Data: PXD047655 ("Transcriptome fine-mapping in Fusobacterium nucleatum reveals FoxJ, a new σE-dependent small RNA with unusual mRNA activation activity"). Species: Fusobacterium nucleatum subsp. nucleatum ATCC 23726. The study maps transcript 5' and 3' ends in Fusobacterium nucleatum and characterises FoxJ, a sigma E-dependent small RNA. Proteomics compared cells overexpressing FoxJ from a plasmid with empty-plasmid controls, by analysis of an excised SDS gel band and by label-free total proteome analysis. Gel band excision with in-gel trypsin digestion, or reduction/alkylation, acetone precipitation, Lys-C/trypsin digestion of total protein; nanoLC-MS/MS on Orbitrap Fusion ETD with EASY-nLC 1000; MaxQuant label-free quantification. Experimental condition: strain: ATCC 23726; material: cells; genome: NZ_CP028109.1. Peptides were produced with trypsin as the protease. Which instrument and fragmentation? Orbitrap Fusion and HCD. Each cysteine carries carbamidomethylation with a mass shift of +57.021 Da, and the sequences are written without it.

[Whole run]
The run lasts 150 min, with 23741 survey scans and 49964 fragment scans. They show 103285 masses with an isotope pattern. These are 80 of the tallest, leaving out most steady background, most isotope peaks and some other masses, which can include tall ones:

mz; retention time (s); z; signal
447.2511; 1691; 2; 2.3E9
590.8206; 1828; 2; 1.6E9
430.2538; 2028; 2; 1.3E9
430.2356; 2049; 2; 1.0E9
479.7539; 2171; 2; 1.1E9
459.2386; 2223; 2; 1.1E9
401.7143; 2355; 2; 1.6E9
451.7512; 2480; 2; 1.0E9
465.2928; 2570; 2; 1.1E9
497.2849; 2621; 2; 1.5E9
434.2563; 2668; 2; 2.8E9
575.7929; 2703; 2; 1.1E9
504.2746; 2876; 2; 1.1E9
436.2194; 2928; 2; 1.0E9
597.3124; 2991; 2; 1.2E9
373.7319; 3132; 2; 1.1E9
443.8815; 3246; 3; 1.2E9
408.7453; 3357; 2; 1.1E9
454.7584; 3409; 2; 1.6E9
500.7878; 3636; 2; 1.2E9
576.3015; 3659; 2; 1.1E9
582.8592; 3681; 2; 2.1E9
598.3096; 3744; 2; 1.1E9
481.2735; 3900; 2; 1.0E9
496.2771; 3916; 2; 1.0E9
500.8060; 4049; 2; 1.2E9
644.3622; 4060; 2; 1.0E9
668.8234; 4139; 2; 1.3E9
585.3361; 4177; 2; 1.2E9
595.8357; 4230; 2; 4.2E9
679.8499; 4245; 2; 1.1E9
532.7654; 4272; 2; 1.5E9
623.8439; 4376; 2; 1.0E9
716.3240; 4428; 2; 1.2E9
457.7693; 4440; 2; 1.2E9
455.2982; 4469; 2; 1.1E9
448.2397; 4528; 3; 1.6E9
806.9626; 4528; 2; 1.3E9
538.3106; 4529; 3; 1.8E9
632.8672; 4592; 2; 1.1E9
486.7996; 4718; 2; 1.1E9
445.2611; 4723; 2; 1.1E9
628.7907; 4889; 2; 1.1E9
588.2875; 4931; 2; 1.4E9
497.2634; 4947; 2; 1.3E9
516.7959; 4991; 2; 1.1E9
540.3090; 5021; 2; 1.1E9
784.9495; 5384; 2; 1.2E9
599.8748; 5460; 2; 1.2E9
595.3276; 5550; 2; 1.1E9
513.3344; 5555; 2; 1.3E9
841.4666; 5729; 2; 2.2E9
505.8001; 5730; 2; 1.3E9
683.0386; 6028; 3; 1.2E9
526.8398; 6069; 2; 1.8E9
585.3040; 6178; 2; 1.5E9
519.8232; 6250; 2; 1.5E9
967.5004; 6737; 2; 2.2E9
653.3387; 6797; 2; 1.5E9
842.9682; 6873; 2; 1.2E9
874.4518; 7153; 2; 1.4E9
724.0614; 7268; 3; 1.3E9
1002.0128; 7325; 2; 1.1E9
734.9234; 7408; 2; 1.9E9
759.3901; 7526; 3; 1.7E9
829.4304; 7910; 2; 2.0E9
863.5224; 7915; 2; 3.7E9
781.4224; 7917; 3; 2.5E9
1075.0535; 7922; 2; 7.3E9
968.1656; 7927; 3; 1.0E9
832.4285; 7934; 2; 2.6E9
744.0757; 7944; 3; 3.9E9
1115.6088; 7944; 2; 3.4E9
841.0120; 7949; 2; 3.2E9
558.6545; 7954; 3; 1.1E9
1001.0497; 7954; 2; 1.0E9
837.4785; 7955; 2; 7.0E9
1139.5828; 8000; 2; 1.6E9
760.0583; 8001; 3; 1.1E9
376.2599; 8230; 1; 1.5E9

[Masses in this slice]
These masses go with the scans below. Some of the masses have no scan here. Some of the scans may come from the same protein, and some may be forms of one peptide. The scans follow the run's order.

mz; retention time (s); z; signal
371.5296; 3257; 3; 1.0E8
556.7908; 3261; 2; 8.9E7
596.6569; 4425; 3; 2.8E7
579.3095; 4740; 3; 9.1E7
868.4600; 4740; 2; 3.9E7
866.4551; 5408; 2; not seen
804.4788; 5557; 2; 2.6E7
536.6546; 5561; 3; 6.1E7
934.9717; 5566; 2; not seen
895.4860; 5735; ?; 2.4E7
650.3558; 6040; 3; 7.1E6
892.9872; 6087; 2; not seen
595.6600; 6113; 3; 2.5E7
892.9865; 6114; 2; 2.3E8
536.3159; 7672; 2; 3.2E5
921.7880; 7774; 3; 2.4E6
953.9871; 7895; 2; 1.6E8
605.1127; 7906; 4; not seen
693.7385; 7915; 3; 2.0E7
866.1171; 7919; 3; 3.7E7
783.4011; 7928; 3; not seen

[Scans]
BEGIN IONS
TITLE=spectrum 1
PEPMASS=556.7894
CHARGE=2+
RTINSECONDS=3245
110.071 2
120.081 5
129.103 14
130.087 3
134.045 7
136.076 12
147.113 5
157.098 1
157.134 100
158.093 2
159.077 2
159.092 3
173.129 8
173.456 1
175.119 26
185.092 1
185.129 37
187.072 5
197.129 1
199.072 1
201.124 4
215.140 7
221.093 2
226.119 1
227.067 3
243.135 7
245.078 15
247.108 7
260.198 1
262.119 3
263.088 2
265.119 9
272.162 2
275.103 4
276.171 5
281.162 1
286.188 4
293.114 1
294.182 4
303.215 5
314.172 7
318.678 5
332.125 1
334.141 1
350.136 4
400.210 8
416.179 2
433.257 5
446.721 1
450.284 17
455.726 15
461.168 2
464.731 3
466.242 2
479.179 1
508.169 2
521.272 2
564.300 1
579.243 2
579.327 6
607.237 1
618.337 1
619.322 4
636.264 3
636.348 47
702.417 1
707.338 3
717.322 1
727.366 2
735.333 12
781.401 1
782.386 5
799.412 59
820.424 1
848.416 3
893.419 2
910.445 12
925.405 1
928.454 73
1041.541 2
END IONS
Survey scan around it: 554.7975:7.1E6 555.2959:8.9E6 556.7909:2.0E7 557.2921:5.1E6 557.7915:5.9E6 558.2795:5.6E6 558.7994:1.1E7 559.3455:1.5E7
Matches:
1. AIEYGEFKR - 99%
Protein: Sigma-54 interaction domain protein (atoC, D5RBS7)
Assigned peaks: immonium F 120.081 | immonium Y 136.076 | a2+ 157.134 | y1-NH3+ 158.093 | int(GE-CO) 159.077 | y1+ 175.119 | b2+ 185.129 | int(GE) 187.072 | int(IE-CO) 215.140 | int(YG) 221.093 | int(IE) 243.135 | int(EY-CO) 265.119 | int(EY-H2O) 275.103 | int(FK) 276.171 | y4-H2O++ 281.162 | y2-NH3+ 286.188 | int(EY) 293.114 | y2+ 303.215 | b3+ 314.172 | y5++ 318.678 | int(EYG-H2O) 332.125 | int(GEF) 334.141 | int(EYG) 350.136 | y6++ 400.210 | y3-NH3+ 433.257 | y3+ 450.284 | y7-H2O++ 455.726 | y7++ 464.731 | int(EYGE) 479.179 | y8++ 521.272 | y4+ 579.327 | y5-H2O+ 618.337 | y5-NH3+ 619.322 | y5+ 636.348 | y6-H2O+ 781.401 | y6-NH3+ 782.386 | y6+ 799.412 | y7-H2O+ 910.445 | y7+ 928.454 | y8+ 1041.541

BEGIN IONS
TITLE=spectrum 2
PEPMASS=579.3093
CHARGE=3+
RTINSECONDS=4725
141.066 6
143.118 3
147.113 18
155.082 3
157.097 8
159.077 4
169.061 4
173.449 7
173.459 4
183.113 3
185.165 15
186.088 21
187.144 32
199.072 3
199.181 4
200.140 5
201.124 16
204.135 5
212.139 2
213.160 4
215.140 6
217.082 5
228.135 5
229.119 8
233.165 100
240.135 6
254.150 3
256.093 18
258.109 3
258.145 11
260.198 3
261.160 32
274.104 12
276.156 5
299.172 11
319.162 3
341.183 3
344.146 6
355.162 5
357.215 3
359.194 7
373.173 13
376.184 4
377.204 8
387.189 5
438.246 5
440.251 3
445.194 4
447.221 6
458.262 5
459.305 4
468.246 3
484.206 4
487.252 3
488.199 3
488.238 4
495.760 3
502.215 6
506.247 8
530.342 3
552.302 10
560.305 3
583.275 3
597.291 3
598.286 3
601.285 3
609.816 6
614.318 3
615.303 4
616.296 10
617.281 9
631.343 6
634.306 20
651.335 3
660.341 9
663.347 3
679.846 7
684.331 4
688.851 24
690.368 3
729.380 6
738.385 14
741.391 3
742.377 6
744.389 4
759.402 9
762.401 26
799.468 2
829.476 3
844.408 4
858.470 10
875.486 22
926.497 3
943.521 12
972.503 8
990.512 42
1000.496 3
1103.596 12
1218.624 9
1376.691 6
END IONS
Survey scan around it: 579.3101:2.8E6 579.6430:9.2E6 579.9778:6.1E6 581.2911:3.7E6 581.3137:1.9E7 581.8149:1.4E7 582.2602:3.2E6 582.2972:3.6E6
Matches:
1. FLVGTDIDLKQETEK - 99%
Protein: Sigma-54 interaction domain protein (atoC, D5RBS7)
Assigned peaks: int(GT-H2O) 141.066 | y1+ 147.113 | int(VG) 157.097 | int(GT) 159.077 | int(LV-CO) 185.165 | int(TD-H2O) 199.072 | int(DI-CO) 201.124 | int(LV) 213.160 | int(TD) 217.082 | int(DI) 229.119 | a2+ 233.165 | int(GTD-H2O) 256.093 | int(QE) 258.109 | y2-H2O+ 258.145 | b2+ 261.160 | int(GTD) 274.104 | y2+ 276.156 | int(DID) 344.146 | int(DLK) 357.215 | y3-H2O+ 359.194 | int(VGTD) 373.173 | y3+ 377.204 | int(GTDI) 387.189 | y7++ 438.246 | int(TDID) 445.194 | y8-NH3++ 487.252 | int(QETE) 488.199 | y4-H2O+ 488.238 | y8++ 495.760 | y4+ 506.247 | y9++ 552.302 | y10++ 609.816 | y5-H2O+ 616.296 | y5-NH3+ 617.281 | y5+ 634.306 | y11-H2O++ 651.335 | y11++ 660.341 | y12-H2O++ 679.846 | y12++ 688.851 | y13-H2O++ 729.380 | y13++ 738.385 | y6-H2O+ 744.389 | y6+ 762.401 | y7+ 875.486 | y8-H2O+ 972.503 | y8+ 990.512 | y9+ 1103.596 | y10+ 1218.624 | y12+ 1376.691

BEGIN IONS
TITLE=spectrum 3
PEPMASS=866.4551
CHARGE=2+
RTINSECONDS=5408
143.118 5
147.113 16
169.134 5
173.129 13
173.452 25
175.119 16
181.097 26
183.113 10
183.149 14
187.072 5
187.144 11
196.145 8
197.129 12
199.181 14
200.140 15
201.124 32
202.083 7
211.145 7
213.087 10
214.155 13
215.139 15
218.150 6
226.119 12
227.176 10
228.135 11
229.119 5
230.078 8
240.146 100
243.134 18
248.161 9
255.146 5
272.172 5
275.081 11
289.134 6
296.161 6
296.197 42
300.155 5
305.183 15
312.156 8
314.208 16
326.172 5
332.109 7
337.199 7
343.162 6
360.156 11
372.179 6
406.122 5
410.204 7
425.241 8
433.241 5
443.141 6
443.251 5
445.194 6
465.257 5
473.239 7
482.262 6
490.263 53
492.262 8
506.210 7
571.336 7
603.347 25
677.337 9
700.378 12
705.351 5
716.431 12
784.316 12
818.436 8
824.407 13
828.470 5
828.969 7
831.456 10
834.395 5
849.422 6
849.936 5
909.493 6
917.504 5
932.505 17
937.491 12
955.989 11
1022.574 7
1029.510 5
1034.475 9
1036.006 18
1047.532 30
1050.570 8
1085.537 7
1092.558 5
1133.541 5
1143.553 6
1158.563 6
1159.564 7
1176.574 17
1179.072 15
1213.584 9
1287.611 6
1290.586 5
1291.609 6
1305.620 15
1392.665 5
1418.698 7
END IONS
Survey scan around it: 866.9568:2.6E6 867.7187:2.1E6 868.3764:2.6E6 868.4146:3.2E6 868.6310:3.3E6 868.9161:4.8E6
Matches:
1. LSILEEDTDIIGQSAK - 99%
Protein: Sigma-54 interaction domain protein (atoC, D5RBS7)
Assigned peaks: y1+ 147.113 | a2+ 173.129 | b2-H2O+ 183.113 | y2-H2O+ 200.140 | b2+ 201.124 | y2+ 218.150 | b3-H2O+ 296.197 | y3+ 305.183 | b3+ 314.208 | int(DTD) 332.109 | int(LEE) 372.179 | y4+ 433.241 | int(SILE) 443.251 | int(DTDI) 445.194 | y5-NH3+ 473.239 | y5+ 490.263 | y6+ 603.347 | y7+ 716.431 | y8+ 831.456 | y9+ 932.505 | y10+ 1047.532 | y11-H2O+ 1158.563 | y11-H2O+ iso1 1159.564 | y11+ 1176.574 | y12-H2O+ 1287.611 | y12+ 1305.620 | y13+ 1418.698

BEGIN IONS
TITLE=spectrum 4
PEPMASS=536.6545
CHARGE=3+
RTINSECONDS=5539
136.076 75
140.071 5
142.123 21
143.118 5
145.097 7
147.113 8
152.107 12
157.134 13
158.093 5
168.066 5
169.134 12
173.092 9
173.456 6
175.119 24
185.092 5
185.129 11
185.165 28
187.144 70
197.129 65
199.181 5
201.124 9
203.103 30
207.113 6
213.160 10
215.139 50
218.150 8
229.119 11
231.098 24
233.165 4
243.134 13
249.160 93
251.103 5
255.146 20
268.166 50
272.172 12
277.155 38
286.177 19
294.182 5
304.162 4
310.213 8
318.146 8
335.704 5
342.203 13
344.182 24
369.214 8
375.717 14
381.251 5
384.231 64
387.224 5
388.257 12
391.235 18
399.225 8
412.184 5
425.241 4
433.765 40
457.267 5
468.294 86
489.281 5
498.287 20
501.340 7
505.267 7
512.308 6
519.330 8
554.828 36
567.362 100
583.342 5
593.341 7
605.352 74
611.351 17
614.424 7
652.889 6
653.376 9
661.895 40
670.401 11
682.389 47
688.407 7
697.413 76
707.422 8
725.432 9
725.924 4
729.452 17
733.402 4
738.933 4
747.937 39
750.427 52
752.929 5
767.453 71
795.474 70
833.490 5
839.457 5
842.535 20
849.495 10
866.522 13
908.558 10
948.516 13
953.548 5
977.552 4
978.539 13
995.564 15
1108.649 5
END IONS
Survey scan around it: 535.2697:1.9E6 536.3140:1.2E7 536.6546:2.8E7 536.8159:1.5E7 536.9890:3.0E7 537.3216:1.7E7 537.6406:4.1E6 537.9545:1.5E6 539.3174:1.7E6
Matches:
1. LTALTIEVPPLRER - 99%
Protein: Sigma-54 interaction domain protein (atoC, D5RBS7)
Assigned peaks: int(TA-CO) 145.097 | int(AL-CO) 157.134 | y1-NH3+ 158.093 | int(TA) 173.092 | y1+ 175.119 | int(AL) 185.129 | a2+ 187.144 | b2-H2O+ 197.129 | int(EV-CO) 201.124 | b2+ 215.139 | int(EV) 229.119 | int(IE) 243.134 | b3-H2O+ 268.166 | b3+ 286.177 | int(VPP) 294.182 | y2+ 304.162 | y5++ 335.704 | int(IEV) 342.203 | int(TIE) 344.182 | y6-NH3++ 375.717 | b4-H2O+ 381.251 | y6++ 384.231 | int(TALT) 387.224 | y7++ 433.765 | int(LTIE) 457.267 | y8-H2O++ 489.281 | y8++ 498.287 | y9++ 554.828 | int(PPLRE) 593.341 | y10++ 605.352 | y5-NH3+ 653.376 | y11++ 661.895 | y5+ 670.401 | y12-H2O++ 688.407 | y12++ 697.413 | y13-H2O++ 738.933 | y13++ 747.937 | y6-NH3+ 750.427 | y6+ 767.453 | y7-NH3+ 849.495 | y7+ 866.522 | y8-H2O+ 977.552 | y8-NH3+ 978.539 | y8+ 995.564 | y9+ 1108.649

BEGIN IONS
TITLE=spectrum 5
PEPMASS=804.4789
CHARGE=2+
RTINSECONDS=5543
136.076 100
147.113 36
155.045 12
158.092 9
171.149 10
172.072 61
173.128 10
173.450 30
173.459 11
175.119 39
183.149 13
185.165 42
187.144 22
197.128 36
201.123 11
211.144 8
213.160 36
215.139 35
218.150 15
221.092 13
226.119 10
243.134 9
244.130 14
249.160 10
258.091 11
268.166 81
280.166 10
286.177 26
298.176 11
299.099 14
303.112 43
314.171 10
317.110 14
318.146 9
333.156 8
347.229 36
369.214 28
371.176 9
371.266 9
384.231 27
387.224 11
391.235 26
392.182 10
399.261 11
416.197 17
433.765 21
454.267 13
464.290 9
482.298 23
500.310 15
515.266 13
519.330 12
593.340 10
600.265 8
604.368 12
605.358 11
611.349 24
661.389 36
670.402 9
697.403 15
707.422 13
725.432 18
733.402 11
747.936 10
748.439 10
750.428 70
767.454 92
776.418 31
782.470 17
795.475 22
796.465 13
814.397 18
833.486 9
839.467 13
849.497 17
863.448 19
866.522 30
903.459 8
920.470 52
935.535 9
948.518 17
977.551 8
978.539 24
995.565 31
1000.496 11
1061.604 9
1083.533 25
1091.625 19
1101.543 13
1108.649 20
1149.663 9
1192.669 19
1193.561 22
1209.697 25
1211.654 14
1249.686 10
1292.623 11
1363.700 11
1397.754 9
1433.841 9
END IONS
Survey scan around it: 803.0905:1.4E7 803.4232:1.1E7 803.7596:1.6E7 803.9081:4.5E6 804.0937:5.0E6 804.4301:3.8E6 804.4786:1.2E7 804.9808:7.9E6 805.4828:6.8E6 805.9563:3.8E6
Same neutral mass as scan 4, in a different charge state and at about the same time. Recurring here: that scan's y5+, y6+, y7+, y7++, y8+, y9+, y10++ and y13++.
Matches:
1. LTALTIEVPPLRER - 99%
Protein: Sigma-54 interaction domain protein (atoC, D5RBS7)
Assigned peaks: y1-NH3+ 158.092 | y1+ 175.119 | a2+ 187.144 | b2-H2O+ 197.128 | b2+ 215.139 | b3-H2O+ 268.166 | b3+ 286.177 | a4+ 371.266 | int(TALT) 387.224 | b4+ 399.261 | y7++ 433.765 | b5-H2O+ 482.298 | b5+ 500.310 | int(PPLRE) 593.340 | y10++ 605.358 | y5+ 670.402 | y13++ 747.936 | y13++ iso1 748.439 | y6-NH3+ 750.428 | y6+ 767.454 | precursor-H2O++ 795.475 | y7-NH3+ 849.497 | y7+ 866.522 | y8-H2O+ 977.551 | y8-NH3+ 978.539 | y8+ 995.565 | y9-NH3+ 1091.625 | y9+ 1108.649 | y10-NH3+ 1192.669 | y10+ 1209.697 | b13+ 1433.841

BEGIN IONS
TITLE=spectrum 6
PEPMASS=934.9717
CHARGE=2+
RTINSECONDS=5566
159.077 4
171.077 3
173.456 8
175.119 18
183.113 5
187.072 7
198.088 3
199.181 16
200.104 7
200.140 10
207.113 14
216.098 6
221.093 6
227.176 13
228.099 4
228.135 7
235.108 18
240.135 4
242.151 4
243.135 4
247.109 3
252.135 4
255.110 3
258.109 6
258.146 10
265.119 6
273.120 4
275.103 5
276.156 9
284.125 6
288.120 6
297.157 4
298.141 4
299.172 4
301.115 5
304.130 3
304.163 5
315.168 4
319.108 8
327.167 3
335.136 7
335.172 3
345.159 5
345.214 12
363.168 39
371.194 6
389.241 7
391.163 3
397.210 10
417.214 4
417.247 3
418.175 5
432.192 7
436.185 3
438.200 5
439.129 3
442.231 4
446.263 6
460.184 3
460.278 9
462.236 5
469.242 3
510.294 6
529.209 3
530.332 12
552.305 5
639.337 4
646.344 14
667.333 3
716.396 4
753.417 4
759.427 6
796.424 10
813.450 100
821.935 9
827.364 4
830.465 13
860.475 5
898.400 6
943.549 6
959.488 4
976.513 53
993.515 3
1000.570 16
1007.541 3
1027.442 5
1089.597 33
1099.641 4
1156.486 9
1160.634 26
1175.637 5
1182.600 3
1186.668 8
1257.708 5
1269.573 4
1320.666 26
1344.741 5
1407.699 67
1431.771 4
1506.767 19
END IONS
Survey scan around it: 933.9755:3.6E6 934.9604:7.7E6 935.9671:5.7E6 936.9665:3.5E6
Matches:
1. YAQVSCALYPGELIER - 90%
Protein: Sigma-54 interaction domain protein (atoC, D5RBS7)
Assigned peaks: int(GE-CO) 159.077 | y1+ 175.119 | int(GE) 187.072 | int(LI-CO) 199.181 | int(AQ) 200.104 | int(QV-CO) 200.140 | a2+ 207.113 | int(LI) 227.176 | int(QV) 228.135 | b2+ 235.108 | int(EL) 243.135 | int(PGE) 284.125 | int(QVS-H2O) 297.157 | int(AQV) 299.172 | y2+ 304.163 | int(QVS) 315.168 | int(SCA) 319.108 | a3+ 335.172 | b3-H2O+ 345.159 | b3+ 363.168 | int(PGEL) 397.210 | y3+ 417.247 | int(VSCA) 418.175 | int(SCAL) 432.192 | b4+ 462.236 | int(PGELI) 510.294 | y4+ 530.332 | int(PGELIE) 639.337 | y6+ 716.396 | y7-NH3+ 796.424 | y7+ 813.450 | y8-NH3+ 959.488 | y8+ 976.513 | y9+ 1089.597 | y10+ 1160.634 | y11+ 1320.666 | y12+ 1407.699 | y13+ 1506.767

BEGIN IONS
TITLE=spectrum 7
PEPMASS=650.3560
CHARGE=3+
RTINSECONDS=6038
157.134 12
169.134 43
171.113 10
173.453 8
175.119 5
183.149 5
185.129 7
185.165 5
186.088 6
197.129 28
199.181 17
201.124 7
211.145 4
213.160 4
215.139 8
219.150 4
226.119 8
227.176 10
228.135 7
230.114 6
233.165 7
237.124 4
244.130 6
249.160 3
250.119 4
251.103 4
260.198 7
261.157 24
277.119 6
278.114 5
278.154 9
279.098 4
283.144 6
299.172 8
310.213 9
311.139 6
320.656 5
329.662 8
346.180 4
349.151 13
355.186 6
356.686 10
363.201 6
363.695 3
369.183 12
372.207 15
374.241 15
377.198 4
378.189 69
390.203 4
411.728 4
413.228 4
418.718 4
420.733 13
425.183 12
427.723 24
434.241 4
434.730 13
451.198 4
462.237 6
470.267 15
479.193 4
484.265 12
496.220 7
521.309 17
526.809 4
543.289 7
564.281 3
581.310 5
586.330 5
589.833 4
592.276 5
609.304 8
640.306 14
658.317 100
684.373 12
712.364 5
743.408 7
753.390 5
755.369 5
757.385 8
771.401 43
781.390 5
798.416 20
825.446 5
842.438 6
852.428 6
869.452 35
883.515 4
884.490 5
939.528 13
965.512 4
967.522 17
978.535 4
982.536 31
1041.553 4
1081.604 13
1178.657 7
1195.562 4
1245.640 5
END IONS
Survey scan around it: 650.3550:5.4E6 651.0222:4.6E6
Matches:
1. ERKEDIPVLANYFLNK - 99%
Protein: Sigma-54 interaction domain protein (atoC, D5RBS7)
Assigned peaks: int(LA-CO) 157.134 | int(PV-CO) 169.134 | int(IP-CO) 183.149 | int(LA) 185.129 | int(VL-CO) 185.165 | int(AN) 186.088 | int(PV) 197.129 | int(IP) 211.145 | int(VL) 213.160 | int(LN) 228.135 | y2-NH3+ 244.130 | int(NY-CO) 250.119 | y2+ 261.157 | int(NY) 278.114 | int(YF-CO) 283.144 | int(LAN) 299.172 | int(IPV) 310.213 | int(YF) 311.139 | b5-H2O++ 320.656 | b5++ 329.662 | int(ANY) 349.151 | y3+ 374.241 | b6-H2O++ 377.198 | int(NYF) 425.183 | b7++ 434.730 | int(LANY) 462.237 | b8++ 484.265 | int(ANYF) 496.220 | y4+ 521.309 | b4+ 543.289 | y10++ 589.833 | b5-H2O+ 640.306 | b5+ 658.317 | y5+ 684.373 | a6+ 743.408 | b6-H2O+ 753.390 | b6+ 771.401 | y6-NH3+ 781.390 | y6+ 798.416 | y7-NH3+ 852.428 | y7+ 869.452 | a8+ 939.528 | y8-NH3+ 965.512 | b8+ 967.522 | y8+ 982.536 | y9+ 1081.604 | y10+ 1178.657

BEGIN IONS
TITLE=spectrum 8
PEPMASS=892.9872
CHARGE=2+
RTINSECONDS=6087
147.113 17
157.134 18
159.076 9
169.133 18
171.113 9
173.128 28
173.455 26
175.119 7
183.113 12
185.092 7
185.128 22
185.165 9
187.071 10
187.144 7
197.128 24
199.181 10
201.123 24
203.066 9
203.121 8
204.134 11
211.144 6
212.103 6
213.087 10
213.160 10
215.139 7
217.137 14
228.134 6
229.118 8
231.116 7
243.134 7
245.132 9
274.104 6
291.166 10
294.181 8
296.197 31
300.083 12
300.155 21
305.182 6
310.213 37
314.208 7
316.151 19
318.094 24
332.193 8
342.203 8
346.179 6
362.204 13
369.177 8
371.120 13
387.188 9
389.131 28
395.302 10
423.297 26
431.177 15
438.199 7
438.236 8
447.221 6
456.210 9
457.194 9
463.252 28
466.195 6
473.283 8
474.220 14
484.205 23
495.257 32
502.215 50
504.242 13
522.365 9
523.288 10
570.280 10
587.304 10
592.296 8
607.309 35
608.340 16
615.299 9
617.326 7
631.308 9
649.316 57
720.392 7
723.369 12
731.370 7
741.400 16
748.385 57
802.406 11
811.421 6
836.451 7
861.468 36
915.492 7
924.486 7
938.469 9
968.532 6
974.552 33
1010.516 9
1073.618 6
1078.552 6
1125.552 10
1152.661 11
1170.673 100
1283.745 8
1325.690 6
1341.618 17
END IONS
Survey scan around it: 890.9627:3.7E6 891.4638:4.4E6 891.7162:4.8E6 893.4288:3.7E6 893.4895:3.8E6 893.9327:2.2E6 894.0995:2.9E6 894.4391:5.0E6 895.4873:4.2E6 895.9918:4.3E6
Matches:
1. IADSDLPVLIVGETGTGK - 99%
Protein: Sigma-54 interaction domain protein (atoC, D5RBS7)
Assigned peaks: y1+ 147.113 | a2+ 157.134 | b2+ 185.128 | y2+ 204.134 | int(ADS) 274.104 | int(DSD-H2O) 300.083 | b3+ 300.155 | y3+ 305.182 | int(LPV) 310.213 | int(SDL) 316.151 | int(DSD) 318.094 | y4+ 362.204 | b4-H2O+ 369.177 | b4+ 387.188 | int(ADSD) 389.131 | int(LPVL) 423.297 | int(DSDL) 431.177 | y5+ 463.252 | a5+ 474.220 | b5-H2O+ 484.205 | b5+ 502.215 | int(PVLIV) 522.365 | a6+ 587.304 | y6+ 592.296 | b6+ 615.299 | y7-H2O+ 631.308 | y7+ 649.316 | y8+ 748.385 | b8+ 811.421 | y17++ 836.451 | y9+ 861.468 | y10+ 974.552 | y11+ 1073.618 | y12-H2O+ 1152.661 | y12+ 1170.673

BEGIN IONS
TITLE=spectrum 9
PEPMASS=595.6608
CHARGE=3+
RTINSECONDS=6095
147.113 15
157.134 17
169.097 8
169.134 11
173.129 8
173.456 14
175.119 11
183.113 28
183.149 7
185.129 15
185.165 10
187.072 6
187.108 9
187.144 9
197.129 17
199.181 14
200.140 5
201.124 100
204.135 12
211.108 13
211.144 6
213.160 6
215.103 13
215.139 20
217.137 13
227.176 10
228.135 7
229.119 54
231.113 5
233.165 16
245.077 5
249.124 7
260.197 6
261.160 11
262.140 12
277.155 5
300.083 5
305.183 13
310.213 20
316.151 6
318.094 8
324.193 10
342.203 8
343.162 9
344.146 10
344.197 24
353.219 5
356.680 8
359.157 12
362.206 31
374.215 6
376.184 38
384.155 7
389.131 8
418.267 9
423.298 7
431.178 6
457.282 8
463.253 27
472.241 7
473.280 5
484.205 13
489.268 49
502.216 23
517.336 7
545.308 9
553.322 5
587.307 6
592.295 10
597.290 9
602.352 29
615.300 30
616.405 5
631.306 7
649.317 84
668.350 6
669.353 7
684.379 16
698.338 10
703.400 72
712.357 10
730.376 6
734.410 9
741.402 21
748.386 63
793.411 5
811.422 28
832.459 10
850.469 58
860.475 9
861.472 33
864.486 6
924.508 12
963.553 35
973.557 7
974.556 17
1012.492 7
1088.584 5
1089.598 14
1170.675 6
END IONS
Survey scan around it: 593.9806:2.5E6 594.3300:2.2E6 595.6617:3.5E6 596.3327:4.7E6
The same neutral mass as scan 8, in a different charge state and at about the same time. Shared peaks include that scan's y4+, y5+, y6+, y7+, y8+, y9+, y10+ and y12+.
Matches:
1. IADSDLPVLIVGETGTGK - 99%
Protein: Sigma-54 interaction domain protein (atoC, D5RBS7)
Assigned peaks: y1+ 147.113 | a2+ 157.134 | b2+ 185.129 | y2-NH3+ 187.108 | y2+ 204.135 | int(DSD-H2O) 300.083 | y3+ 305.183 | int(LPV) 310.213 | int(SDL) 316.151 | int(DSD) 318.094 | y4-H2O+ 344.197 | y4+ 362.206 | int(ADSD) 389.131 | int(LPVL) 423.298 | int(DSDL) 431.178 | y5+ 463.253 | b5-H2O+ 484.205 | b5+ 502.216 | a6+ 587.307 | y6+ 592.295 | b6-H2O+ 597.290 | b6+ 615.300 | y7-H2O+ 631.306 | y7+ 649.317 | b7+ 712.357 | y8-H2O+ 730.376 | y15-H2O++ 734.410 | y8+ 748.386 | b8-H2O+ 793.411 | b8+ 811.422 | y9+ 861.472 | b9+ 924.508 | y10+ 974.556 | y12+ 1170.675
Further peaks fit a co-eluting peptide: EVLFTILNDK (2+), giving b2+ 229.119 | y2+ 262.140 | b3+ 342.203 | y3+ 376.184 | b4+ 489.268 | y5+ 602.352 | b6+ 703.400 | y7+ 850.469 | y8+ 963.553

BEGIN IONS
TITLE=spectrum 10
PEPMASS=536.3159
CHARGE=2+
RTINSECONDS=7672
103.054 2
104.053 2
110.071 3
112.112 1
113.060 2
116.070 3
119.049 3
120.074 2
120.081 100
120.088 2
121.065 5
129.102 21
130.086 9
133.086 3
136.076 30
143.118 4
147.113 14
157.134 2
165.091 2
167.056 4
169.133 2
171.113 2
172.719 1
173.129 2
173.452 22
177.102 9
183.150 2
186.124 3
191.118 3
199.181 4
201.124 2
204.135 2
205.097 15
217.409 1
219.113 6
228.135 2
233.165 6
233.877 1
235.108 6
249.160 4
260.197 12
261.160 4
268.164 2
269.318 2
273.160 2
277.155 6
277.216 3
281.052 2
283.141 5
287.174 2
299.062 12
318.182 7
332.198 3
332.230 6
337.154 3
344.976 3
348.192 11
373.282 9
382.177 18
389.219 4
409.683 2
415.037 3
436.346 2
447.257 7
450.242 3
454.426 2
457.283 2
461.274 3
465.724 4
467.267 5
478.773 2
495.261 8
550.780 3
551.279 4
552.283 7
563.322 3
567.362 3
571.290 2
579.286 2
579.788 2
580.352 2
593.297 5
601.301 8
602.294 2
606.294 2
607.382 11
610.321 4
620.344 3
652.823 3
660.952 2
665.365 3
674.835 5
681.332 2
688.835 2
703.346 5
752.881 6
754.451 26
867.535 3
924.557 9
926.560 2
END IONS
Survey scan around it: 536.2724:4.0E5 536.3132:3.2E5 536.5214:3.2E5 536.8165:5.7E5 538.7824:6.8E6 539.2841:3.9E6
Matches:
1. FGIFAYLLK - 99%
Protein: Sigma-54 interaction domain protein (atoC, D5RBS7)
Assigned peaks: immonium F 120.081 | y1-H2O+ 129.102 | y1-NH3+ 130.086 | immonium Y 136.076 | int(GI-CO) 143.118 | y1+ 147.113 | int(GI) 171.113 | a2+ 177.102 | int(FA-CO) 191.118 | b2+ 205.097 | int(FA) 219.113 | int(IF-CO) 233.165 | int(AY) 235.108 | int(YL-CO) 249.160 | y2+ 260.197 | int(IF) 261.160 | int(YL) 277.155 | b3+ 318.182 | int(IFA) 332.198 | int(AYL) 348.192 | y3+ 373.282 | int(FAY) 382.177 | int(GIFA) 389.219 | int(AYLL) 461.274 | int(IFAY) 495.261 | y5+ 607.382 | y6+ 754.451 | y7+ 867.535 | y8+ 924.557

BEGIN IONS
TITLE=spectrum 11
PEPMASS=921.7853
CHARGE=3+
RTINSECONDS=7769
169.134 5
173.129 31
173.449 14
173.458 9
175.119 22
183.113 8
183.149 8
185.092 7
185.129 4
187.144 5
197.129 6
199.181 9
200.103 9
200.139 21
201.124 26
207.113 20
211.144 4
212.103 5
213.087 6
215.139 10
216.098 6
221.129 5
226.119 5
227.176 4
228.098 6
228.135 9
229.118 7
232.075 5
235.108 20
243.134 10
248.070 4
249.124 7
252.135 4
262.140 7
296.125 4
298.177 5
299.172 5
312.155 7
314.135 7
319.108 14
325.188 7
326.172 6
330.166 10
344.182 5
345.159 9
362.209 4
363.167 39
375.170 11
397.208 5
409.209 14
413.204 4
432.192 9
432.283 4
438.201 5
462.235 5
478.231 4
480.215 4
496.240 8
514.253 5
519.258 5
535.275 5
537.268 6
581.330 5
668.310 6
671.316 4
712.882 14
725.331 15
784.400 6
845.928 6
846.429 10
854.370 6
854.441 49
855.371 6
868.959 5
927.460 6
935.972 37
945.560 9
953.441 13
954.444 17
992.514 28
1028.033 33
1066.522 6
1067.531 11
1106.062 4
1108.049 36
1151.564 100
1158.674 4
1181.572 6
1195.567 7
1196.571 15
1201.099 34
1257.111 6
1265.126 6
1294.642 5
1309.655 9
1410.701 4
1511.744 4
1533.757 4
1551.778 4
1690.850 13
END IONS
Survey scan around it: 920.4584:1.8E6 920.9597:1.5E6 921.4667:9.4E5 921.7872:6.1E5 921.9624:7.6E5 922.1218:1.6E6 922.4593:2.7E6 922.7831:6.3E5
Compared with scan 6, the neutral mass is about 894.41 Da heavier. Recurring here: that scan's b2+, b3+, b4+ and y1+.
Matches:
1. YAQVSCALYPGELIERELFGYER - 99%
Protein: Sigma-54 interaction domain protein (atoC, D5RBS7)
Assigned peaks: y1+ 175.119 | int(AL) 185.129 | int(LI-CO) 199.181 | int(AQ) 200.103 | int(QV-CO) 200.139 | a2+ 207.113 | int(EL-CO) 215.139 | int(LI) 227.176 | int(QV) 228.135 | int(CA) 232.075 | b2+ 235.108 | int(EL) 243.134 | int(SC) 248.070 | int(AQV) 299.172 | int(SCA) 319.108 | b3-H2O+ 345.159 | b3+ 363.167 | int(PGEL) 397.208 | int(SCAL) 432.192 | b4+ 462.235 | y8++ 535.275 | y5+ 671.316 | y11++ 712.882 | y6+ 784.400 | y14-NH3++ 845.928 | y14-NH3++ iso1 846.429 | y14++ 854.441 | y15-NH3++ 927.460 | y15++ 935.972 | y16++ 992.514 | y17++ 1028.033 | y18++ 1108.049 | y19++ 1151.564 | y20++ 1201.099 | y21++ 1265.126 | y10-NH3+ 1294.642 | y14-NH3+ 1690.850

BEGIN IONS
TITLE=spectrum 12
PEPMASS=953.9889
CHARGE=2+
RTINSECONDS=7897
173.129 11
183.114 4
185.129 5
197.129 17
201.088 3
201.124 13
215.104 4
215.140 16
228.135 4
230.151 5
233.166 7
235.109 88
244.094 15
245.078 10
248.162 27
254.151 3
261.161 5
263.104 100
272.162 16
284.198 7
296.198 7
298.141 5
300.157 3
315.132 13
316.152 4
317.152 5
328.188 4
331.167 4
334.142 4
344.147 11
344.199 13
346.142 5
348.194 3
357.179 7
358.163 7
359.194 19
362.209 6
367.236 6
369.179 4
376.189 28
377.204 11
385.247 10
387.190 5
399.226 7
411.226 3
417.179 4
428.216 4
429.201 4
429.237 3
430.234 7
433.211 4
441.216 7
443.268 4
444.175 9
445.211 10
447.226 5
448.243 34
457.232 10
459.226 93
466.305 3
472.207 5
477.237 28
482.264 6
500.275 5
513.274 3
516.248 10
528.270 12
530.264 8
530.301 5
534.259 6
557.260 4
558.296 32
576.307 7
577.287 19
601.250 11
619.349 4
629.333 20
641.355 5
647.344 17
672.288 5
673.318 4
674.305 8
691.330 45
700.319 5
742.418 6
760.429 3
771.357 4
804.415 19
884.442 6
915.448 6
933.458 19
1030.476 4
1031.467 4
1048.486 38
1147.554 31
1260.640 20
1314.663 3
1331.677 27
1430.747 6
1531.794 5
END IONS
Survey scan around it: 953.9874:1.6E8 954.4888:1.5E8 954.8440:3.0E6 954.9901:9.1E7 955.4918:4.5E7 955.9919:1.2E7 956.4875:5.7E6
Matches:
1. DFITVALVDEINEAETK - 99%
Protein: Sigma-54 interaction domain protein (atoC, D5RBS7)
Assigned peaks: int(TV-CO) 173.129 | int(TV-H2O) 183.114 | int(AL) 185.129 | int(IT-H2O) 197.129 | int(EA) 201.088 | int(TV) 201.124 | int(VD) 215.104 | int(IT) 215.140 | int(IN) 228.135 | y2-H2O+ 230.151 | int(FI-CO) 233.166 | a2+ 235.109 | int(NE) 244.094 | int(DE) 245.078 | y2+ 248.162 | int(TVA-H2O) 254.151 | int(FI) 261.161 | b2+ 263.104 | int(TVA) 272.162 | int(VAL) 284.198 | int(NEA) 315.132 | int(LVD) 328.188 | int(VDE) 344.147 | int(FIT-H2O) 344.199 | a3+ 348.194 | int(EIN) 357.179 | int(DEI) 358.163 | y3-H2O+ 359.194 | int(FIT) 362.209 | b3+ 376.189 | y3+ 377.204 | int(ITVA) 385.247 | int(ALVD) 399.226 | int(INEA) 428.216 | y4-H2O+ 430.234 | int(NEAE) 444.175 | y4+ 448.243 | int(LVDE) 457.232 | b4-H2O+ 459.226 | int(DEIN) 472.207 | b4+ 477.237 | b5-H2O+ 558.296 | b5+ 576.307 | y5+ 577.287 | a6+ 619.349 | b6-H2O+ 629.333 | b6+ 647.344 | y6-H2O+ 673.318 | y6-NH3+ 674.305 | y6+ 691.330 | b7-H2O+ 742.418 | b7+ 760.429 | y7+ 804.415 | y8-H2O+ 915.448 | y8+ 933.458 | y9-H2O+ 1030.476 | y9-NH3+ 1031.467 | y9+ 1048.486 | y10+ 1147.554 | y11+ 1260.640 | y12+ 1331.677 | y13+ 1430.747 | y14+ 1531.794

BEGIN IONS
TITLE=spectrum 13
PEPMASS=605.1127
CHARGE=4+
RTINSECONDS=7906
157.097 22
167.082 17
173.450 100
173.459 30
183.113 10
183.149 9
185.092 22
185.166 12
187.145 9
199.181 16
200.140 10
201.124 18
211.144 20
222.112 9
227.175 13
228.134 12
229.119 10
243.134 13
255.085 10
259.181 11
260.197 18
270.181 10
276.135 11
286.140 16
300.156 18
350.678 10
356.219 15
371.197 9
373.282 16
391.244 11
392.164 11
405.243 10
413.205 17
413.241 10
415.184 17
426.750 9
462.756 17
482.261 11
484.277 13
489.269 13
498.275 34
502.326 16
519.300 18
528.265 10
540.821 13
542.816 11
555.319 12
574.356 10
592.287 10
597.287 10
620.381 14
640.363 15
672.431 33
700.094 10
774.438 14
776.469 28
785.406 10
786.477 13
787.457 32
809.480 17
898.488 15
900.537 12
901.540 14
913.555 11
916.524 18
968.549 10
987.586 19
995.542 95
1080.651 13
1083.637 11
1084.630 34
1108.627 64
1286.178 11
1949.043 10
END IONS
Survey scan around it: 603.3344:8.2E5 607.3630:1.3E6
Matches:
1. PIKIEDLDAIILPSLNGLELIK - 99%
Protein: Sigma-54 interaction domain protein (atoC, D5RBS7)
Assigned peaks: a2+ 183.149 | y3++ 187.145 | b2+ 211.144 | y2+ 260.197 | int(LDA) 300.156 | int(LEL) 356.219 | y3+ 373.282 | b7++ 405.243 | int(LDAI) 413.241 | int(DLDA) 415.184 | b8++ 462.756 | b9-H2O++ 489.269 | b9++ 498.275 | y4+ 502.326 | y6+ 672.431 | y7+ 786.477 | b7+ 809.480 | b9+ 995.542 | y10+ 1083.637 | b10+ 1108.627

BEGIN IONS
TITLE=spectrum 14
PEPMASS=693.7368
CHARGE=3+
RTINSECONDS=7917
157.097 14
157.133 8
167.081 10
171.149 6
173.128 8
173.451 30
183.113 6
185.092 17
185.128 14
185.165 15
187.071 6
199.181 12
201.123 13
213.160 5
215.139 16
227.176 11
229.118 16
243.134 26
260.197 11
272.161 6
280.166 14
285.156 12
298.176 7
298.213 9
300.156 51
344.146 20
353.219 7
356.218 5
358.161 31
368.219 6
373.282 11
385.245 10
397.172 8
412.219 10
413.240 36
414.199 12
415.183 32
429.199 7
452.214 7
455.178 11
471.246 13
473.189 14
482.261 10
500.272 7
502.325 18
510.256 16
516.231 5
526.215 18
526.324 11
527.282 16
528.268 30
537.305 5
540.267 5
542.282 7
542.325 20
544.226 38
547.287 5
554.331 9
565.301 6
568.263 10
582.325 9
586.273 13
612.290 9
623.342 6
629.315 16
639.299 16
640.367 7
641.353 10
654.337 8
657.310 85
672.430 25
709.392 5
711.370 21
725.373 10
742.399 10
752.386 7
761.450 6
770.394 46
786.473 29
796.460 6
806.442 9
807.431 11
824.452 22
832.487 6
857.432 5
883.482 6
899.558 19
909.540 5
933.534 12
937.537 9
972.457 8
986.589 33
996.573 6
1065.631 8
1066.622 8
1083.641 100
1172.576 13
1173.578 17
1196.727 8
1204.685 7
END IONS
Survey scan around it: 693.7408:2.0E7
Relative to scan 13, the neutral mass is about 338.23 Da lighter. Shared peaks include scan 13's y2+, y3+, y4+, y6+, y7+ and y10+. Moved by the same mass: scan 13's b7+ to 471.246 (b4+ here), b9+ to 657.310 (b6+ here), b10+ to 770.394 (b7+ here).
Matches:
1. IEDLDAIILPSLNGLELIK - 99%
Protein: Sigma-54 interaction domain protein (atoC, D5RBS7)
Assigned peaks: a2+ 215.139 | b2+ 243.134 | y2+ 260.197 | int(LPS-H2O) 280.166 | int(LNG) 285.156 | int(LPS) 298.176 | int(AII) 298.213 | int(LDA) 300.156 | int(DLD) 344.146 | int(LEL) 356.218 | b3+ 358.161 | y3+ 373.282 | int(PSLN) 412.219 | int(LDAI) 413.240 | int(NGLE) 414.199 | int(DLDA) 415.183 | b4+ 471.246 | int(EDLD) 473.189 | y4+ 502.325 | y10++ 542.325 | b5-H2O+ 568.263 | int(PSLNGL) 582.325 | b5+ 586.273 | a6+ 629.315 | b6-H2O+ 639.299 | b6+ 657.310 | y6+ 672.430 | a7+ 742.399 | b7-H2O+ 752.386 | b7+ 770.394 | y7+ 786.473 | b8+ 883.482 | y8+ 899.558 | y9+ 986.589 | y10-H2O+ 1065.631 | y10-NH3+ 1066.622 | y10+ 1083.641 | y11+ 1196.727

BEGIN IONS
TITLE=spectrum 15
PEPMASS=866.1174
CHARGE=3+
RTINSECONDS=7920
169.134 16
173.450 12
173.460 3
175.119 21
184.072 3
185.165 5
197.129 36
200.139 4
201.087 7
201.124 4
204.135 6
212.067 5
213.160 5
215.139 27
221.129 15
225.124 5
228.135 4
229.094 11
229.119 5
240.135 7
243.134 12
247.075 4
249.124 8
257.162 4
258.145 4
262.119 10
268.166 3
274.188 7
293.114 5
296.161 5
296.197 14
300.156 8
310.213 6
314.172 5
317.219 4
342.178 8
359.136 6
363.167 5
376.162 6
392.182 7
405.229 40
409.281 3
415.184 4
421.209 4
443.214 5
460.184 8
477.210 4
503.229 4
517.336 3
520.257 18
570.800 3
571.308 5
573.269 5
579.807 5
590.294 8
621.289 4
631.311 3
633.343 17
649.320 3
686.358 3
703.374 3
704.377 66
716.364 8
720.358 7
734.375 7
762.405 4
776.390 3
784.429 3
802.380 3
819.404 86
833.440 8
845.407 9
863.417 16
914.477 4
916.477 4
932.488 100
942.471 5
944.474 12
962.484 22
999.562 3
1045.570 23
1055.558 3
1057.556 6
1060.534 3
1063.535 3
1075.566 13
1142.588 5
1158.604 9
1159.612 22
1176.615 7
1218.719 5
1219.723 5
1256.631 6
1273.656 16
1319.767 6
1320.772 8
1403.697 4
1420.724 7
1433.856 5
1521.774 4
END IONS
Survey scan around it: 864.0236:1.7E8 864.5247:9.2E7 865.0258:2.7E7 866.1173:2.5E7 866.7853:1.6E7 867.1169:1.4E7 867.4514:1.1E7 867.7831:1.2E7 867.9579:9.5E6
Matches:
1. ELAEKYEVITFNNLLDAIDMVR - 99%
Protein: Sigma-54 interaction domain protein (atoC, D5RBS7)
Assigned peaks: y1+ 175.119 | int(VI-CO) 185.165 | int(NL-CO) 200.139 | int(AE) 201.087 | int(EV-CO) 201.124 | int(VI) 213.160 | a2+ 215.139 | int(TF-CO) 221.129 | b2-H2O+ 225.124 | int(NL) 228.135 | int(NN) 229.094 | int(EV) 229.119 | int(EK-H2O) 240.135 | b2+ 243.134 | int(DM) 247.075 | int(TF) 249.124 | y2-NH3+ 257.162 | int(EK) 258.145 | int(FN) 262.119 | y2+ 274.188 | int(YE) 293.114 | b3-H2O+ 296.161 | int(LDA) 300.156 | b3+ 314.172 | int(NNL) 342.178 | int(TFN) 363.167 | int(FNN) 376.162 | int(YEV) 392.182 | y3+ 405.229 | int(DAID) 415.184 | int(EKY) 421.209 | b4+ 443.214 | int(TFNN) 477.210 | y4-NH3+ 503.229 | y4+ 520.257 | b5+ 571.308 | b10-H2O++ 579.807 | y5+ 633.343 | y6+ 704.377 | b6-H2O+ 716.364 | b6+ 734.375 | b13++ 776.390 | y7-NH3+ 802.380 | y7+ 819.404 | b7-H2O+ 845.407 | b7+ 863.417 | y8-H2O+ 914.477 | y8+ 932.488 | b8-H2O+ 944.474 | b8+ 962.484 | y9+ 1045.570 | b9-H2O+ 1057.556 | b9+ 1075.566 | y10-NH3+ 1142.588 | b10-H2O+ 1158.604 | y10+ 1159.612 | b10+ 1176.615 | y11-NH3+ 1256.631 | y11+ 1273.656 | y12-NH3+ 1403.697 | y12+ 1420.724 | y13+ 1521.774

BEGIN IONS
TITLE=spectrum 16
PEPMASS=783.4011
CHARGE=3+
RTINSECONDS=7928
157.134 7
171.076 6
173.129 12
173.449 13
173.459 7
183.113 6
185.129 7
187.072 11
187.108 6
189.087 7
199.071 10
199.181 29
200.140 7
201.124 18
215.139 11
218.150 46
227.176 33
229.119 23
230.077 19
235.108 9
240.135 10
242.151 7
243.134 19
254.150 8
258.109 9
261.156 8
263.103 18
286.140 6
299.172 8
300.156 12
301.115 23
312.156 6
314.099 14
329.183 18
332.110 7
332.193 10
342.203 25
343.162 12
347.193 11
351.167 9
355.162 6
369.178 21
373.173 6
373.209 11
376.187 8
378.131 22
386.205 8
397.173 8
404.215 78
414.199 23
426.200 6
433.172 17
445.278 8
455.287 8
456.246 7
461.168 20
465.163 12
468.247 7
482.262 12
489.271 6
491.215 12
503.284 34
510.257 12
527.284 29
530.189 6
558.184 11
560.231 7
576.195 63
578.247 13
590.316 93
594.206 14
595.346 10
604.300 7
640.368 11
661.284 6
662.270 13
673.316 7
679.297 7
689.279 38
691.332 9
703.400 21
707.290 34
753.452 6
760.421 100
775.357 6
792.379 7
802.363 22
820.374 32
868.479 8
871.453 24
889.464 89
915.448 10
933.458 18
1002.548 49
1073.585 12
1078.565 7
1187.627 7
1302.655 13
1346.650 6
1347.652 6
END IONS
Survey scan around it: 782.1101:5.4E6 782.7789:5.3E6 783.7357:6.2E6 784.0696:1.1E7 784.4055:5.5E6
Matches:
1. ESDFDLILLDNALEGISVGEAK - 99%
Protein: Sigma-54 interaction domain protein (atoC, D5RBS7)
Assigned peaks: int(AL-CO) 157.134 | int(AL) 185.129 | int(EG) 187.072 | int(SV) 187.108 | a2+ 189.087 | b2-H2O+ 199.071 | int(LI-CO) 199.181 | y2-H2O+ 200.140 | y2-NH3+ 201.124 | int(LE-CO) 215.139 | y2+ 218.150 | int(LI) 227.176 | int(DL) 229.119 | int(DN) 230.077 | int(DF-CO) 235.108 | int(LE) 243.134 | int(GEA) 258.109 | int(DF) 263.103 | int(VGE) 286.140 | int(NAL) 299.172 | int(LEG) 300.156 | int(DNA) 301.115 | b3-H2O+ 314.099 | y3-H2O+ 329.183 | b3+ 332.110 | int(DLI) 342.203 | int(LDN) 343.162 | y3+ 347.193 | int(SVGE) 373.173 | int(FDL) 376.187 | int(DFD) 378.131 | y4-H2O+ 386.205 | y4+ 404.215 | int(LDNA) 414.199 | int(DLIL) 455.287 | int(LLDN) 456.246 | b4-H2O+ 461.168 | int(SDFD) 465.163 | int(FDLI) 489.271 | int(DFDL) 491.215 | y5+ 503.284 | b5-H2O+ 576.195 | y6+ 590.316 | b5+ 594.206 | a6+ 679.297 | b6-H2O+ 689.279 | y7+ 703.400 | b6+ 707.290 | y8+ 760.421 | a7+ 792.379 | b7-H2O+ 802.363 | b7+ 820.374 | y9-H2O+ 871.453 | y9+ 889.464 | b8-H2O+ 915.448 | b8+ 933.458 | y10+ 1002.548 | y11+ 1073.585 | y12+ 1187.627 | y13+ 1302.655 | b12+ 1346.650 | b12+ iso1 1347.652

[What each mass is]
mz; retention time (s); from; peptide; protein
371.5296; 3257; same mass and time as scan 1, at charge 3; AIEYGEFKR; atoC
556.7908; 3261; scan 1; AIEYGEFKR; atoC
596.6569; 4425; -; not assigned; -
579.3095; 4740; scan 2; FLVGTDIDLKQETEK; atoC
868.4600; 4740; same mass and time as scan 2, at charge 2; FLVGTDIDLKQETEK; atoC
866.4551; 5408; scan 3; LSILEEDTDIIGQSAK; atoC
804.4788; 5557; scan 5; LTALTIEVPPLRER; atoC
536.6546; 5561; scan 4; LTALTIEVPPLRER; atoC
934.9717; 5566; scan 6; YAQVSCALYPGELIER; atoC
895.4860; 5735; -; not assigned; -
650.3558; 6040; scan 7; ERKEDIPVLANYFLNK; atoC
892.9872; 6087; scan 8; IADSDLPVLIVGETGTGK; atoC
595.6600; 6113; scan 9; IADSDLPVLIVGETGTGK; atoC
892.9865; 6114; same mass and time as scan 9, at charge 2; IADSDLPVLIVGETGTGK; atoC
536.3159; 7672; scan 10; FGIFAYLLK; atoC
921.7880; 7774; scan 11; YAQVSCALYPGELIERELFGYER; atoC
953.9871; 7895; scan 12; DFITVALVDEINEAETK; atoC
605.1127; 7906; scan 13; PIKIEDLDAIILPSLNGLELIK; atoC
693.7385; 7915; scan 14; IEDLDAIILPSLNGLELIK; atoC
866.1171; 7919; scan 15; ELAEKYEVITFNNLLDAIDMVR; atoC
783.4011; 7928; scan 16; ESDFDLILLDNALEGISVGEAK; atoC

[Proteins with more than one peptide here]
- Scans 1, 2, 3, 4, 5, 6, 7, 8, 9, 10, 11, 12, 13, 14, 15 and 16: 14 peptides of Sigma-54 interaction domain protein (atoC, D5RBS7). These scans cover residues 21-64, 73-89, 94-124, 133-148, 159-176, 194-216, 257-265, 278-292 and 303-330 of its 461 residues.